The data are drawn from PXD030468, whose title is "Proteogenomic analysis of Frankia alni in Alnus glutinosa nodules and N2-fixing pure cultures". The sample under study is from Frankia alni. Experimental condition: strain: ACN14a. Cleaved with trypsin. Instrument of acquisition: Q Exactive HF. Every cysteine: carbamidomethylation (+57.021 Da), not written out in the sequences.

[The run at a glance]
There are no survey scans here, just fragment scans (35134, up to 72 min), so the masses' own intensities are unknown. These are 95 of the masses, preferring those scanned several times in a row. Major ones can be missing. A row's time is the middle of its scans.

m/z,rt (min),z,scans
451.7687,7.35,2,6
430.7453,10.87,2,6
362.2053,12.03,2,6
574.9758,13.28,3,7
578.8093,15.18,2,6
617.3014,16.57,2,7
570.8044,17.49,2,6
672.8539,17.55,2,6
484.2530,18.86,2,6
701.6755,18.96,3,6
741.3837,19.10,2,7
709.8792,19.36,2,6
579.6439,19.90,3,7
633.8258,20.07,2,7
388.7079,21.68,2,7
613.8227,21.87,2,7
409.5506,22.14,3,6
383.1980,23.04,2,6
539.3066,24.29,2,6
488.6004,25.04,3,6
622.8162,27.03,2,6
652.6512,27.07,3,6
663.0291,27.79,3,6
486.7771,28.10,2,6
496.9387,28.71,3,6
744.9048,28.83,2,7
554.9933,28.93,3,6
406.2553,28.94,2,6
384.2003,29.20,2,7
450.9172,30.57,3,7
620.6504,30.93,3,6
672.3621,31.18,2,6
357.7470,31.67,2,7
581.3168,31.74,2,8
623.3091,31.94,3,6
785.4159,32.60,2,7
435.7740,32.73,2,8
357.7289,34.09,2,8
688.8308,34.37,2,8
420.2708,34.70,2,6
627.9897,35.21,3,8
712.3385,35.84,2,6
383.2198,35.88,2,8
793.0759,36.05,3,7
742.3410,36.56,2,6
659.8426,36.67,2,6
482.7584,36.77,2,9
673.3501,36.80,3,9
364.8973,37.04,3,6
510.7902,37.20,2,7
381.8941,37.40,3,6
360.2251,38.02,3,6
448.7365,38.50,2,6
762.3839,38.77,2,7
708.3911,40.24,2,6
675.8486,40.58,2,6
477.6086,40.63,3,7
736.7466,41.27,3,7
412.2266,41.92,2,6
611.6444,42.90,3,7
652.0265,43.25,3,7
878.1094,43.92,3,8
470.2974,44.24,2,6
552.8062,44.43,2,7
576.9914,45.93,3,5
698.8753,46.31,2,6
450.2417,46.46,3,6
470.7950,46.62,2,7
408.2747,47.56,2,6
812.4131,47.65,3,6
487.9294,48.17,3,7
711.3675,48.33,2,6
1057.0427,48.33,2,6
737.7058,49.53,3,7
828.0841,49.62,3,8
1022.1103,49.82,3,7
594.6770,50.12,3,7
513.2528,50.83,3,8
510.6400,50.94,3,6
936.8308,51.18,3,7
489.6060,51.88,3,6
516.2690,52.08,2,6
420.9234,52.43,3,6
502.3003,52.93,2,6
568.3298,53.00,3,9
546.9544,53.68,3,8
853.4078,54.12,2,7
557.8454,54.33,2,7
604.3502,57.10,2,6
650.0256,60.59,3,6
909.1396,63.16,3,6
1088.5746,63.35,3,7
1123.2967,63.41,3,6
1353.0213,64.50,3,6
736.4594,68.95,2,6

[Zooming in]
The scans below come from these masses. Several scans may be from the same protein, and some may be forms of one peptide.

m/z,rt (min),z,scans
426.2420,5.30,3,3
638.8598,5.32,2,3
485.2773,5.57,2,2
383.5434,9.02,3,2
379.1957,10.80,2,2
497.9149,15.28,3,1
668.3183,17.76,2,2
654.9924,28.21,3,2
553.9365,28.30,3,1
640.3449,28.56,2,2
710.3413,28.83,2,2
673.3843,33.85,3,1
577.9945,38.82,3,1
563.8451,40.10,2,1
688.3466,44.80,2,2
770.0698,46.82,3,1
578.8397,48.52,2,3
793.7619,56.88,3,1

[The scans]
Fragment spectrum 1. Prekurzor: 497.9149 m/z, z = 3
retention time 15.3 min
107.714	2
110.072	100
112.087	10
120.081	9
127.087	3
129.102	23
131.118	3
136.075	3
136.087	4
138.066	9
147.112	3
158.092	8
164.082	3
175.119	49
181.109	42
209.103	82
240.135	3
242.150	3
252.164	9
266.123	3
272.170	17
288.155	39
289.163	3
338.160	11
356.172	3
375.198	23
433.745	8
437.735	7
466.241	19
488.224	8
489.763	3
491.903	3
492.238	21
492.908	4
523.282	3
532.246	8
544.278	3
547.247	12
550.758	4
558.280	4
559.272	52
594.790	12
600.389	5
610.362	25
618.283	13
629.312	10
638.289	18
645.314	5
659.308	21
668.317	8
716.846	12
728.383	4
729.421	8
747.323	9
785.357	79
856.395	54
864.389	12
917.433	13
Ion assignments: imm. R-NH3 at 112.087 | imm. F at 120.081 | y1-NH3 at 158.092 | y1 at 175.119 | b4++ at 288.155 | y3 at 375.198 | p-NH3+++ at 492.238 | y5 at 547.247 | b10-NH3++ at 550.758 | b4-NH3 at 558.280 | b10++ at 559.272 | b11++ at 594.790 | y6 at 618.283 | b5-NH3 at 629.312 | b12++ at 659.308 | y12++ at 668.317 | b6-NH3 at 728.383 | y7 at 747.323 | y9 at 917.433
Rank 1: RFRDAVEAGDAER
Est. probability: 99%
Probable co-eluting peptide: HAFGDQYR (2+, m/z 497.23): b2 at 209.103 | b3 at 356.172 | y3 at 466.241 | y5 at 638.289 | y6 at 785.357 | y7 at 856.395

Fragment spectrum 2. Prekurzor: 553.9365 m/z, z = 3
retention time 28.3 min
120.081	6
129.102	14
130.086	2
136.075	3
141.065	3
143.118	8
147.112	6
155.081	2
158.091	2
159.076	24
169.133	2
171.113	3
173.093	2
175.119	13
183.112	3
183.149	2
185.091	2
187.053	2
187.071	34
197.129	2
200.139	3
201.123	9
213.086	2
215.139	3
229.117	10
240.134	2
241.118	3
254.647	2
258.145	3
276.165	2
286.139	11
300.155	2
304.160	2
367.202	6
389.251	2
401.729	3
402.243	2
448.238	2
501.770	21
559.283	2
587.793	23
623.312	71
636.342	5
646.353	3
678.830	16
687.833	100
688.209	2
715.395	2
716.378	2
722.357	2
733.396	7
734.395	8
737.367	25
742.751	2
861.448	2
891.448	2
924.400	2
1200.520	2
Ion assignments: AV-CO internal at 143.118 | y1-NH3 at 158.091 | a2 at 159.076 | AV internal at 171.113 | y1 at 175.119 | b2 at 187.071 | TL-H2O internal at 197.129 | VE-CO internal at 201.123 | TL internal at 215.139 | VE internal at 229.117 | a3 at 258.145 | b3 at 286.139 | AVE internal at 300.155 | y3 at 389.251 | y7++ at 401.729 | y9++ at 501.770 | y10++ at 559.283 | y11++ at 587.793 | y12++ at 623.312 | y6 at 646.353 | y13-H2O++ at 678.830 | y13++ at 687.833 | y14++ at 737.367
Rank 1: DAVEAGDAERAGETLR
Est. probability: 99%

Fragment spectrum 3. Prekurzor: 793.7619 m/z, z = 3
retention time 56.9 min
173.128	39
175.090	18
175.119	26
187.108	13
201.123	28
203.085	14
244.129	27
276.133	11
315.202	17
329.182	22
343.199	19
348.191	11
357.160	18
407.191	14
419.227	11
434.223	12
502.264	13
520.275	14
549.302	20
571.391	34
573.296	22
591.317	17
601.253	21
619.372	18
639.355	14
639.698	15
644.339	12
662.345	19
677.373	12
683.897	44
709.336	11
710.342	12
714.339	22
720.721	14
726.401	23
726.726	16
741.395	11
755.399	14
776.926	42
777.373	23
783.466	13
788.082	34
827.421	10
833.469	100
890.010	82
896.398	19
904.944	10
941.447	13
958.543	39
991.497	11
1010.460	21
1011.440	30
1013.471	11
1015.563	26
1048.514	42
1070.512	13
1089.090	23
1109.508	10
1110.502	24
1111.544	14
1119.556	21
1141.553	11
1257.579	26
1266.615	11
Ion assignments: a2 at 175.090 | y1 at 175.119 | b2 at 203.085 | y5 at 571.391 | b5 at 601.253 | y11++ at 619.372 | y18+++ at 677.373 | y12++ at 683.897 | b6 at 714.339 | y19+++ at 726.401 | y14++ at 776.926 | y7 at 783.466 | p-NH3+++ at 788.082 | b7 at 827.421 | y15++ at 833.469 | y16++ at 890.010 | b16++ at 904.944 | y17++ at 958.543 | y18++ at 1015.563 | y19++ at 1089.090
Rank 1: AMFNHLIADEANRLPDVIALR
Est. probability: 99%

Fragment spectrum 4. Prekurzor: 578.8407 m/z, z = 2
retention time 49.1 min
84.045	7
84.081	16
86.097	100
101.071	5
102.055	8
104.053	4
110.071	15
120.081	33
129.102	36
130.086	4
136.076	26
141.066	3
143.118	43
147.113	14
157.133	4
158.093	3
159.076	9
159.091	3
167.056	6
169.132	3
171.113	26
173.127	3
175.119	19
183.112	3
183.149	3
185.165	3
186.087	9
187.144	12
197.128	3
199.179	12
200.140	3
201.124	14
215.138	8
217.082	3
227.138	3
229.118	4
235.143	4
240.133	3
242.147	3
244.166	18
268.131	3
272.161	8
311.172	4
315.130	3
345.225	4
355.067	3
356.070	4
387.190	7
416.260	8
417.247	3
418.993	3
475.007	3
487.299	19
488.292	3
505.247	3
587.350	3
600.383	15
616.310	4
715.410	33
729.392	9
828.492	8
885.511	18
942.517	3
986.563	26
Ion assignments: imm. L/I at 86.097 | TG-H2O internal at 141.066 | a2 at 143.118 | y1-NH3 at 158.093 | TG internal at 159.076 | b2 at 171.113 | VT-CO internal at 173.127 | y1 at 175.119 | VT-H2O internal at 183.112 | VT internal at 201.124 | LD internal at 229.118 | a3 at 244.166 | b3 at 272.161 | b4-H2O at 311.172 | y3 at 345.225 | TGLD internal at 387.190 | y4 at 416.260 | y5 at 487.299 | y6 at 600.383 | y7 at 715.410 | y8 at 828.492 | y9 at 885.511 | y10 at 986.563
Rank 1: AVTGLDLAAAVR
Est. probability: 99%

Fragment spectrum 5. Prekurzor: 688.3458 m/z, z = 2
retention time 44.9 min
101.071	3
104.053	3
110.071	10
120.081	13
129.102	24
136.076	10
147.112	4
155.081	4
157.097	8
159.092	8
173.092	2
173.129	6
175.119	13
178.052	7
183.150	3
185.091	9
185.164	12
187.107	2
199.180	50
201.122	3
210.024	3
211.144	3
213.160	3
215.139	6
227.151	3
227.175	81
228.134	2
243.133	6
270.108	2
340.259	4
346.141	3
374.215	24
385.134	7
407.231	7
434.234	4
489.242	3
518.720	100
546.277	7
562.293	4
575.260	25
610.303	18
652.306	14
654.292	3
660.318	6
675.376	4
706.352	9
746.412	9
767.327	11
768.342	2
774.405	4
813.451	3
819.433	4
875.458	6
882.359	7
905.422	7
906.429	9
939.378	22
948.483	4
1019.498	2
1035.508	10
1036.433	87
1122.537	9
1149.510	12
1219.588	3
Ion assignments: imm. Y at 136.076 | PG internal at 155.081 | y1 at 175.119 | LP-CO internal at 183.150 | a2 at 199.180 | LP internal at 211.144 | b2 at 227.175 | PGD internal at 270.108 | b3 at 340.259 | y4 at 374.215 | PGDD internal at 385.134 | y5 at 489.242 | y10++ at 518.720 | y11++ at 575.260 | y6 at 652.306 | y7 at 767.327 | y8 at 882.359 | y9 at 939.378 | y10 at 1036.433 | y11 at 1149.510
Rank 1: LILPGDDYDGAAR
Est. probability: 99%

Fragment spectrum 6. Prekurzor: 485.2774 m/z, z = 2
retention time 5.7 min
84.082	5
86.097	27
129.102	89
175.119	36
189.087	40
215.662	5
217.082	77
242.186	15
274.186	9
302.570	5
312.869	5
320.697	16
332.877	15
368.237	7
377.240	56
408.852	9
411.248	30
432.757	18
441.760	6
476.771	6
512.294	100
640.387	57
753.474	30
Ion assignments: imm. K-NH3 at 84.082 | imm. L/I at 86.097 | y1 at 175.119 | a2 at 189.087 | b2 at 217.082 | LK internal at 242.186 | y2 at 274.186 | y5++ at 320.697 | y6-H2O++ at 368.237 | y6++ at 377.240 | y3 at 411.248 | y7-H2O++ at 432.757 | y7++ at 441.760 | p-NH3++ at 476.771 | y4 at 512.294 | y5 at 640.387 | y6 at 753.474
Rank 1: SELKTHVR
Est. probability: 99%

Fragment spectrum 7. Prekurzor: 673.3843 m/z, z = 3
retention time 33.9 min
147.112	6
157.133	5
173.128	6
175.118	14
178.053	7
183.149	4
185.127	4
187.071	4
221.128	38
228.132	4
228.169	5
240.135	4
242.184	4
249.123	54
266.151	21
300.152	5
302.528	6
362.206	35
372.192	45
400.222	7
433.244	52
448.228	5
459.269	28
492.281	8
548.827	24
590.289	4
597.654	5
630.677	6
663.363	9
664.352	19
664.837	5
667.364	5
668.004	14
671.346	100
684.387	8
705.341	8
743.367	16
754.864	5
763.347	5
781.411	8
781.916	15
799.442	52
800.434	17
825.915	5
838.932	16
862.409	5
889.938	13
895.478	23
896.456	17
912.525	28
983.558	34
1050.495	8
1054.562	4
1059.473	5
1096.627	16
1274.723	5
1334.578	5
Ion assignments: y1 at 175.118 | b2 at 228.169 | y4++ at 266.151 | y6++ at 372.192 | y11++ at 663.363 | p-NH3+++ at 667.364 | y6 at 743.367 | y13++ at 781.411 | y13++ iso1 at 781.916 | y14++ at 838.932 | y15++ at 895.478 | b11 at 1274.723
Rank 1: KVIDHVLILQDPDARER via the M+1 peak
Est. probability: 80%
Also possible: something else (prob. 20%)

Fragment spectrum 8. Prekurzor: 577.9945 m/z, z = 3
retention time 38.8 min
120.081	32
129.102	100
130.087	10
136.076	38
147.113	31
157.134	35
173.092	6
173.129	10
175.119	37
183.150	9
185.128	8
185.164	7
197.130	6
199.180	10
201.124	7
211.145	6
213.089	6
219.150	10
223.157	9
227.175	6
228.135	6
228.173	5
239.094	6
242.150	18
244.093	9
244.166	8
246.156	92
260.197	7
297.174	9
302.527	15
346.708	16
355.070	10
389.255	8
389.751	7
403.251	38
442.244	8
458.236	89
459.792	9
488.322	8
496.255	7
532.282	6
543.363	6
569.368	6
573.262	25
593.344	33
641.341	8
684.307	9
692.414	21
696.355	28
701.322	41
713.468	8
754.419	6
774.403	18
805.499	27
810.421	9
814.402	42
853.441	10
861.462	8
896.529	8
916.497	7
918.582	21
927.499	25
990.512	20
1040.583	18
Ion assignments: y1 at 175.119 | LI-CO internal at 199.180 | b2-NH3 at 211.145 | DP internal at 213.089 | LI internal at 227.175 | b2 at 228.173 | LQ internal at 242.150 | QD internal at 244.093 | y2 at 246.156 | b5++ at 297.174 | b6++ at 346.708 | b7++ at 403.251 | y4 at 458.236 | b8++ at 459.792 | y5 at 573.262 | b5 at 593.344 | y6-NH3 at 684.307 | b6 at 692.414 | y12++ at 696.355 | y6 at 701.322 | b7 at 805.499 | y7 at 814.402 | b8 at 918.582 | y8 at 927.499 | y9 at 1040.583
Rank 1: KVIDHVLILQDPDAR
Est. probability: 99%

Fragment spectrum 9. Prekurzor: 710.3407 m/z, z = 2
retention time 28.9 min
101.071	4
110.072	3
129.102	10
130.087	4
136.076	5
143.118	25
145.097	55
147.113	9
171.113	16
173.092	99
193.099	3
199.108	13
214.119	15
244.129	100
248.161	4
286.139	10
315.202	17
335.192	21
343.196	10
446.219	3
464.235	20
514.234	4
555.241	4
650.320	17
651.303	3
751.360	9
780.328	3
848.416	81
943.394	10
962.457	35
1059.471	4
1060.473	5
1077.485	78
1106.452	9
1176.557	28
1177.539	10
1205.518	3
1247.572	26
Ion assignments: y1-H2O at 129.102 | y1-NH3 at 130.087 | AV-CO internal at 143.118 | a2 at 145.097 | y1 at 147.113 | AV internal at 171.113 | b2 at 173.092 | PT internal at 199.108 | b3 at 244.129 | y2 at 248.161 | AVD internal at 286.139 | a4 at 315.202 | y3 at 335.192 | b4 at 343.196 | y4-H2O at 446.219 | y4 at 464.235 | b6-NH3 at 555.241 | y5 at 650.320 | b7-H2O at 651.303 | y6 at 751.360 | y7 at 848.416 | y8 at 962.457 | y9-H2O at 1059.471 | y9-H2O iso1 at 1060.473 | y9 at 1077.485 | y10 at 1176.557
Rank 1: TAAVDNPTWESTK
Est. probability: 99%

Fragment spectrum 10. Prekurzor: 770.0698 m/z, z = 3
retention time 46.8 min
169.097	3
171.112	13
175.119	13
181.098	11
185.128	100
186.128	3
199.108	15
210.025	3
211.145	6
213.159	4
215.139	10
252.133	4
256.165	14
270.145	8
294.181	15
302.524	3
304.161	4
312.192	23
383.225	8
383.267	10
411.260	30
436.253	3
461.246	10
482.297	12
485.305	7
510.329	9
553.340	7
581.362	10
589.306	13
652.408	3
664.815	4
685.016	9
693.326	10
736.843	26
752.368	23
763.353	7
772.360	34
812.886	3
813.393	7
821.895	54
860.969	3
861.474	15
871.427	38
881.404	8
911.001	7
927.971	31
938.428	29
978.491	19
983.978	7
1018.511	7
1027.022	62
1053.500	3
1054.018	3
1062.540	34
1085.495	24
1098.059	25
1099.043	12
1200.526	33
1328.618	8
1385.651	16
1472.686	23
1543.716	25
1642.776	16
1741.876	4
Ion assignments: AP internal at 169.097 | VA internal at 171.112 | y1 at 175.119 | PT-H2O internal at 181.098 | b2 at 185.128 | PT internal at 199.108 | LV internal at 213.159 | TL internal at 215.139 | APT-H2O internal at 252.133 | b3 at 256.165 | APT internal at 270.145 | PTL-H2O internal at 294.181 | PTL internal at 312.192 | APTL internal at 383.225 | LVVA internal at 383.267 | PTLV internal at 411.260 | b5-H2O at 436.253 | y4 at 461.246 | PTLVV internal at 510.329 | PTLVVA internal at 581.362 | y5 at 589.306 | y11++ at 664.815 | y19+++ at 685.016 | y12++ at 693.326 | y13++ at 736.843 | y6 at 752.368 | y14-H2O++ at 763.353 | y14++ at 772.360 | y15-H2O++ at 812.886 | y15++ at 821.895 | y16++ at 871.427 | y7 at 881.404 | y17++ at 927.971 | y8 at 938.428 | y18++ at 978.491 | y19-NH3++ at 1018.511 | y19++ at 1027.022 | y20-NH3++ at 1054.018 | y20++ at 1062.540 | y9 at 1085.495 | y21++ at 1098.059 | y10 at 1200.526 | y11 at 1328.618 | y12 at 1385.651 | y13 at 1472.686 | y14 at 1543.716 | y15 at 1642.776
Rank 1: IAAPTLVVASGKDFGEYQNTAR
Est. probability: 99%

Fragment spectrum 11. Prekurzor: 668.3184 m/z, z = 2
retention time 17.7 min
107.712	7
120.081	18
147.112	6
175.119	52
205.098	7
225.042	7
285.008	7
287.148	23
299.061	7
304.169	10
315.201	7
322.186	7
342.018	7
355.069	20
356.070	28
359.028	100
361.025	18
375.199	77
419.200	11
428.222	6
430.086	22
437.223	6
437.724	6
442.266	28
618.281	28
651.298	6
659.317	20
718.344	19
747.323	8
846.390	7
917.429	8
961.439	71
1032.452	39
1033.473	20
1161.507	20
Against scan 1, the neutral mass is about 156.10 Da lighter. Shared peaks include that scan's y1, y3, y6, y7 and y9.
Ion assignments: imm. F at 120.081 | y1 at 175.119 | b2-NH3 at 287.148 | y3 at 375.199 | b3 at 419.200 | y6 at 618.281 | p-H2O++ at 659.317 | b6 at 718.344 | y7 at 747.323 | y8 at 846.390 | y9 at 917.429 | b9 at 961.439 | y10 at 1032.452 | b11 at 1161.507
Rank 1: FRDAVEAGDAER
Est. probability: 99%

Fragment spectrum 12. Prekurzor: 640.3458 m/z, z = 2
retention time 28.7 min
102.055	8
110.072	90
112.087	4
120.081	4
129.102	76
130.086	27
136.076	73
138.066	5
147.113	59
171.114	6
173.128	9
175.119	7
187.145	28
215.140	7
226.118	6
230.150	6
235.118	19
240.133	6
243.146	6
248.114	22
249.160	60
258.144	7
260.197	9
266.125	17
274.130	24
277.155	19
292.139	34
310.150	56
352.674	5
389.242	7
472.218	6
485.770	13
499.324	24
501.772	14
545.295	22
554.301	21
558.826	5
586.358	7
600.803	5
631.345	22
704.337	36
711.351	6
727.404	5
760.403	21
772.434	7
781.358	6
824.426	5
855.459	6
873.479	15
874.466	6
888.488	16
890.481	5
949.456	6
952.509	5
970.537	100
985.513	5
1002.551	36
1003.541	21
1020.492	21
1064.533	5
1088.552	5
Ion assignments: no assignments
Rank 1: no reliable match

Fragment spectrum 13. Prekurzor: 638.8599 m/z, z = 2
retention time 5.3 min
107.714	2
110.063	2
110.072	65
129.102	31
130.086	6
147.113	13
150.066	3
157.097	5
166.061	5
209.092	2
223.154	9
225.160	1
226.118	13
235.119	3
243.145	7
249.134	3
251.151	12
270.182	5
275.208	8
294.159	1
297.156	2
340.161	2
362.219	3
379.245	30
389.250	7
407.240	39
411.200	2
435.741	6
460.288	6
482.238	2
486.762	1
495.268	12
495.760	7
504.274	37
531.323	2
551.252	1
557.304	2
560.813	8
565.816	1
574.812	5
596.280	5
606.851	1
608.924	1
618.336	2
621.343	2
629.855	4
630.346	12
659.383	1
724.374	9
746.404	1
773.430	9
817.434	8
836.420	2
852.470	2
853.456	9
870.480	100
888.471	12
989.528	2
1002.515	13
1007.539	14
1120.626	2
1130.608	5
Ion assignments: imm. H at 110.072 | a2 at 129.102 | y1-NH3 at 130.086 | y1 at 147.113 | b2 at 157.097 | IH-CO internal at 223.154 | HP internal at 235.119 | NK internal at 243.145 | IH internal at 251.151 | b3 at 270.182 | y2 at 275.208 | PNQ internal at 340.161 | a4 at 379.245 | y3 at 389.250 | b4 at 407.240 | PNQA internal at 411.200 | y8++ at 435.741 | y4 at 460.288 | PNQAA internal at 482.238 | y9-NH3++ at 495.760 | y9++ at 504.274 | y5 at 531.323 | y10++ at 560.813 | PNQAAN internal at 596.280 | b6 at 618.336 | p-H2O++ at 629.855 | p-NH3++ at 630.346 | y6 at 659.383 | b7 at 746.404 | y7 at 773.430 | b8 at 817.434 | y8-NH3 at 853.456 | y8 at 870.480 | b9 at 888.471 | b10 at 1002.515 | y9 at 1007.539 | y10 at 1120.626 | b11 at 1130.608
Rank 1: GVIHPNQAANKK
Est. probability: 99%

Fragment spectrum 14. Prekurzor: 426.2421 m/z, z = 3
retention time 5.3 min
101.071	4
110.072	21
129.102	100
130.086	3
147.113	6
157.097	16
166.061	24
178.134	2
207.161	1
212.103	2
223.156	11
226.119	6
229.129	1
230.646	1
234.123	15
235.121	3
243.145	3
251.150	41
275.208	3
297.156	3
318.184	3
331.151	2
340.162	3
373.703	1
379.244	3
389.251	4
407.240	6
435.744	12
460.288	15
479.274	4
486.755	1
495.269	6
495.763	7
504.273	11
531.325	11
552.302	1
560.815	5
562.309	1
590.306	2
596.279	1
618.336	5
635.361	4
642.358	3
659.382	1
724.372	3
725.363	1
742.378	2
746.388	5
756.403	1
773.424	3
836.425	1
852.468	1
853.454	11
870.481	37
Same neutral mass as scan 13, in a different charge state and at about the same time. Recurring here: that scan's y4, y5, y6, y7, y8, y8++, y9++ and y10++.
Ion assignments: imm. Q at 101.071 | imm. H at 110.072 | a2 at 129.102 | y1-NH3 at 130.086 | y1 at 147.113 | b2 at 157.097 | PN internal at 212.103 | IH-CO internal at 223.156 | y4++ at 230.646 | HP internal at 235.121 | NK internal at 243.145 | IH internal at 251.150 | y2 at 275.208 | PNQ internal at 340.162 | b7++ at 373.703 | a4 at 379.244 | y3 at 389.251 | b4 at 407.240 | y8++ at 435.744 | y4 at 460.288 | y9-NH3++ at 495.763 | y9++ at 504.273 | y5 at 531.325 | y10-NH3++ at 552.302 | y10++ at 560.815 | PNQAAN internal at 596.279 | b6 at 618.336 | y6-NH3 at 642.358 | y6 at 659.382 | b7 at 746.388 | y7-NH3 at 756.403 | y7 at 773.424 | y8-NH3 at 853.454 | y8 at 870.481
Rank 1: GVIHPNQAANKK
Est. probability: 99%

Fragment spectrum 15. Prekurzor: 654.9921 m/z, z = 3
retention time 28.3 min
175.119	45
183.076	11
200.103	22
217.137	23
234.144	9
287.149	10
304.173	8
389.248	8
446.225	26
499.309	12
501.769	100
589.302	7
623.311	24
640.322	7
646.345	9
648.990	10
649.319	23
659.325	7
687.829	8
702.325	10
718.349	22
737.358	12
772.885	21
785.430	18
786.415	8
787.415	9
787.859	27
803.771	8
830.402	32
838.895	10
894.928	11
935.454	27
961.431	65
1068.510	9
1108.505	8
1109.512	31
Relative to scan 2, this peptide measures about 303.17 Da heavier. Recurring here: that scan's y1, y3, y6, y9++, y12++, y13++ and y14++. Shifted by that mass: that scan's b3 to 589.302 (b5 here).
Ion assignments: y1 at 175.119 | b2-NH3 at 287.149 | b2 at 304.173 | y3 at 389.248 | y9++ at 501.769 | b5 at 589.302 | y12++ at 623.311 | y6 at 646.345 | p-H2O+++ at 648.990 | p-NH3+++ at 649.319 | y13++ at 687.829 | b6 at 718.349 | y14++ at 737.358 | y15++ at 772.885 | y7-NH3 at 785.430 | b15++ at 787.859 | y16++ at 830.402 | b17++ at 894.928 | b9 at 961.431
Rank 1: FRDAVEAGDAERAGETLR
Est. probability: 99%

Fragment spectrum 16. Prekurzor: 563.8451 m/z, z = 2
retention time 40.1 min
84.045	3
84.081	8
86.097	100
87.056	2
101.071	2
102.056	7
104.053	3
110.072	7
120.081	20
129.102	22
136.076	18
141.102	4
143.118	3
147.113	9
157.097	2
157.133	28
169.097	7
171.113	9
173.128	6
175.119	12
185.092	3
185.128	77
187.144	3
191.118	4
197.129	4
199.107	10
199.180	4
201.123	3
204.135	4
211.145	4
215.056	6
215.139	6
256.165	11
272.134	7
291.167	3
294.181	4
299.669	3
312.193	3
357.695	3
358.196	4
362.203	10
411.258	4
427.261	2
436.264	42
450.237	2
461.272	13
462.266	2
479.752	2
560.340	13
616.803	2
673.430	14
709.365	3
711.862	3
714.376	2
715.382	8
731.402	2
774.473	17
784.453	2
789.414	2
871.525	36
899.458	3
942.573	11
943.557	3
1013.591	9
Relative to scan 10, the neutral mass is about 1181.51 Da lighter. The peaks in common include that scan's b2 and b3. Moved by the same mass, divided by the ion's charge: that scan's y12 to 204.135 (y2 here), y13 to 291.167 (y3 here), y14 to 362.203 (y4 here), y15 to 461.272 (y5 here), y19++ to 436.264 (y9++ here).
Ion assignments: imm. K-NH3 at 84.081 | imm. L/I at 86.097 | y1-H2O at 129.102 | AP-CO internal at 141.102 | VA-CO internal at 143.118 | y1 at 147.113 | a2 at 157.133 | AP internal at 169.097 | VA internal at 171.113 | b2 at 185.128 | TL-CO internal at 187.144 | TL-H2O internal at 197.129 | PT internal at 199.107 | y2 at 204.135 | TL internal at 215.139 | b3 at 256.165 | y3 at 291.167 | PTL-H2O internal at 294.181 | PTL internal at 312.193 | y4 at 362.203 | PTLV internal at 411.258 | y9-H2O++ at 427.261 | y9++ at 436.264 | y5 at 461.272 | y6 at 560.340 | y7 at 673.430 | y8 at 774.473 | y9 at 871.525 | y11 at 1013.591
Rank 1: IAAPTLVVASGK
Est. probability: 99%

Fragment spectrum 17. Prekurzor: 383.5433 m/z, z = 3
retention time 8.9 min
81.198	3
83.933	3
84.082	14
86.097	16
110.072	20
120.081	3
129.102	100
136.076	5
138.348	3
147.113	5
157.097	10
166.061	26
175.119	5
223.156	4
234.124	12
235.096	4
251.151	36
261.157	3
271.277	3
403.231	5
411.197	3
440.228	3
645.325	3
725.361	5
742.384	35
Compared with scan 14, this peptide measures about 128.10 Da lighter. The peaks in common include scan 14's b2 and y1. Moved by the same mass, divided by the ion's charge: scan 14's y3 to 261.157 (y2 here), y5 to 403.231 (y4 here), y7 to 645.325 (y6 here), y8 to 742.384 (y7 here), y9++ to 440.228 (y8++ here).
Ion assignments: imm. K-NH3 at 84.082 | imm. L/I at 86.097 | imm. H at 110.072 | a2 at 129.102 | y1 at 147.113 | b2 at 157.097 | IH-CO internal at 223.156 | IH internal at 251.151 | y2 at 261.157 | y4 at 403.231 | PNQA internal at 411.197 | y8++ at 440.228 | y6 at 645.325 | y7-NH3 at 725.361 | y7 at 742.384
Rank 1: GVIHPNQAANK
Est. probability: 99%

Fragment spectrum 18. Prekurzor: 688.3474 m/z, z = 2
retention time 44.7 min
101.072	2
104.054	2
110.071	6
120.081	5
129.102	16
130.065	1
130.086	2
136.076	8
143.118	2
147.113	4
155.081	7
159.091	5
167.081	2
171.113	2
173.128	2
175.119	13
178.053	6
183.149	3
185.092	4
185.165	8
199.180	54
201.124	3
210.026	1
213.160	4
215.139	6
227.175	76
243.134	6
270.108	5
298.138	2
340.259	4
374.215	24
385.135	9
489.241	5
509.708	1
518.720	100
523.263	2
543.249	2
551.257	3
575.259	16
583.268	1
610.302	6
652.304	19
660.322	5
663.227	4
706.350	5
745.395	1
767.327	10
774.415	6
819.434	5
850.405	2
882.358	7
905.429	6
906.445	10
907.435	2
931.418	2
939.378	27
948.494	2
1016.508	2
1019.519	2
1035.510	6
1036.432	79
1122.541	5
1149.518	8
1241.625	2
Same precursor as scan 5 and at about the same time. The peaks in common include that scan's y6, y7, y8, y9, y10, y10++, y11 and y11++.
Ion assignments: imm. Y at 136.076 | PG internal at 155.081 | y1 at 175.119 | a2 at 199.180 | b2 at 227.175 | PGD internal at 270.108 | b3 at 340.259 | y4 at 374.215 | PGDD internal at 385.135 | y5 at 489.241 | y10++ at 518.720 | y11++ at 575.259 | y6 at 652.304 | PGDDYD internal at 663.227 | y7 at 767.327 | y8 at 882.358 | y9 at 939.378 | y10 at 1036.432 | y11 at 1149.518
Rank 1: LILPGDDYDGAAR
Est. probability: 99%

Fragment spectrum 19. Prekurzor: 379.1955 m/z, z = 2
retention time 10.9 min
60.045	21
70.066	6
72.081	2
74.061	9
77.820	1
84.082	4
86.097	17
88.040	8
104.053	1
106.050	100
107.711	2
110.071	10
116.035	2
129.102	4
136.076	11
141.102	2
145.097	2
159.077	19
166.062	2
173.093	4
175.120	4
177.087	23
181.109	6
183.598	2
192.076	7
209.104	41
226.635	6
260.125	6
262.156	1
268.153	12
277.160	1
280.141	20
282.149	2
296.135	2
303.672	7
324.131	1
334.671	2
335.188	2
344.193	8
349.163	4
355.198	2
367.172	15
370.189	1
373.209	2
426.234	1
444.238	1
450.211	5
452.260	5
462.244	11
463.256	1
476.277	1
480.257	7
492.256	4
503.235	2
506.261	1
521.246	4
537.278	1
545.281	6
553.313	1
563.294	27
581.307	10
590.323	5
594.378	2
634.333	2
Ion assignments: imm. S at 60.045 | imm. T at 74.061 | imm. L/I at 86.097 | y1-H2O at 88.040 | y1 at 106.050 | imm. H at 110.071 | TA-CO internal at 145.097 | y2-H2O at 159.077 | TA internal at 173.093 | y2 at 177.087 | a2 at 181.109 | b2 at 209.104 | y3-H2O at 260.125 | b3 at 280.141 | b6-H2O++ at 282.149 | HAS internal at 296.135 | y7-H2O++ at 334.671 | b4-H2O at 349.163 | b4 at 367.172 | p-H2O++ at 370.189 | y4-H2O at 373.209 | a5 at 452.260 | b5-H2O at 462.244 | b5 at 480.257 | a6 at 553.313 | b6-H2O at 563.294 | b6 at 581.307 | b7-H2O at 634.333
Rank 1: AHASLTAS
Est. probability: 98%

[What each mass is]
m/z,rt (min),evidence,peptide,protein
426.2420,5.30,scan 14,GVIHPNQAANKK,rpsT
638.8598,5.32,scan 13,GVIHPNQAANKK,rpsT
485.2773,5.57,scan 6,SELKTHVR,rpsT
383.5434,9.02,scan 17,GVIHPNQAANK,rpsT
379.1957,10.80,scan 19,AHASLTAS,rpsT
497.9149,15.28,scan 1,RFRDAVEAGDAER,rpsT
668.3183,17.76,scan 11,FRDAVEAGDAER,rpsT
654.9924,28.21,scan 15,FRDAVEAGDAERAGETLR,rpsT
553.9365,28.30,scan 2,DAVEAGDAERAGETLR,rpsT
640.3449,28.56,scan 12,no label,-
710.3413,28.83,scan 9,TAAVDNPTWESTK,Hydrolase (Q0RKA6)
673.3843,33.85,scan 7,KVIDHVLILQDPDARER via the M+1 peak (uncertain),"Hydrolase (Q0RKA6), if the peptide is right"
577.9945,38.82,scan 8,KVIDHVLILQDPDAR,Hydrolase (Q0RKA6)
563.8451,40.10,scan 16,IAAPTLVVASGK,Hydrolase (Q0RKA6)
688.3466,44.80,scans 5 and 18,LILPGDDYDGAAR,DUF1015 domain-containing protein (Q0RFB7)
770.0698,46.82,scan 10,IAAPTLVVASGKDFGEYQNTAR,Hydrolase (Q0RKA6)
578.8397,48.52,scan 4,AVTGLDLAAAVR,DUF1015 domain-containing protein (Q0RFB7)
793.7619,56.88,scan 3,AMFNHLIADEANRLPDVIALR,Hydrolase (Q0RKA6)

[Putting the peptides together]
- Scans 1, 2, 6, 11, 13, 14, 15, 17 and 19: 8 peptides of Small ribosomal subunit protein bS20 (rpsT, Q0RP83). These scans cover residues 40-66, 79-90 and 96-103 of its 103 residues.
- Scans 3, 8, 9, 10 and 16: 5 peptides of Hydrolase (FRAAL3408, Q0RKA6). These scans cover residues 158-191, 202-216 and 229-250 of its 297 residues. Scan 7 may belong here too.
- Scans 4, 5 and 18: 2 peptides of DUF1015 domain-containing protein (FRAAL5189, Q0RFB7). These scans cover residues 64-76 and 261-272 of its 470 residues.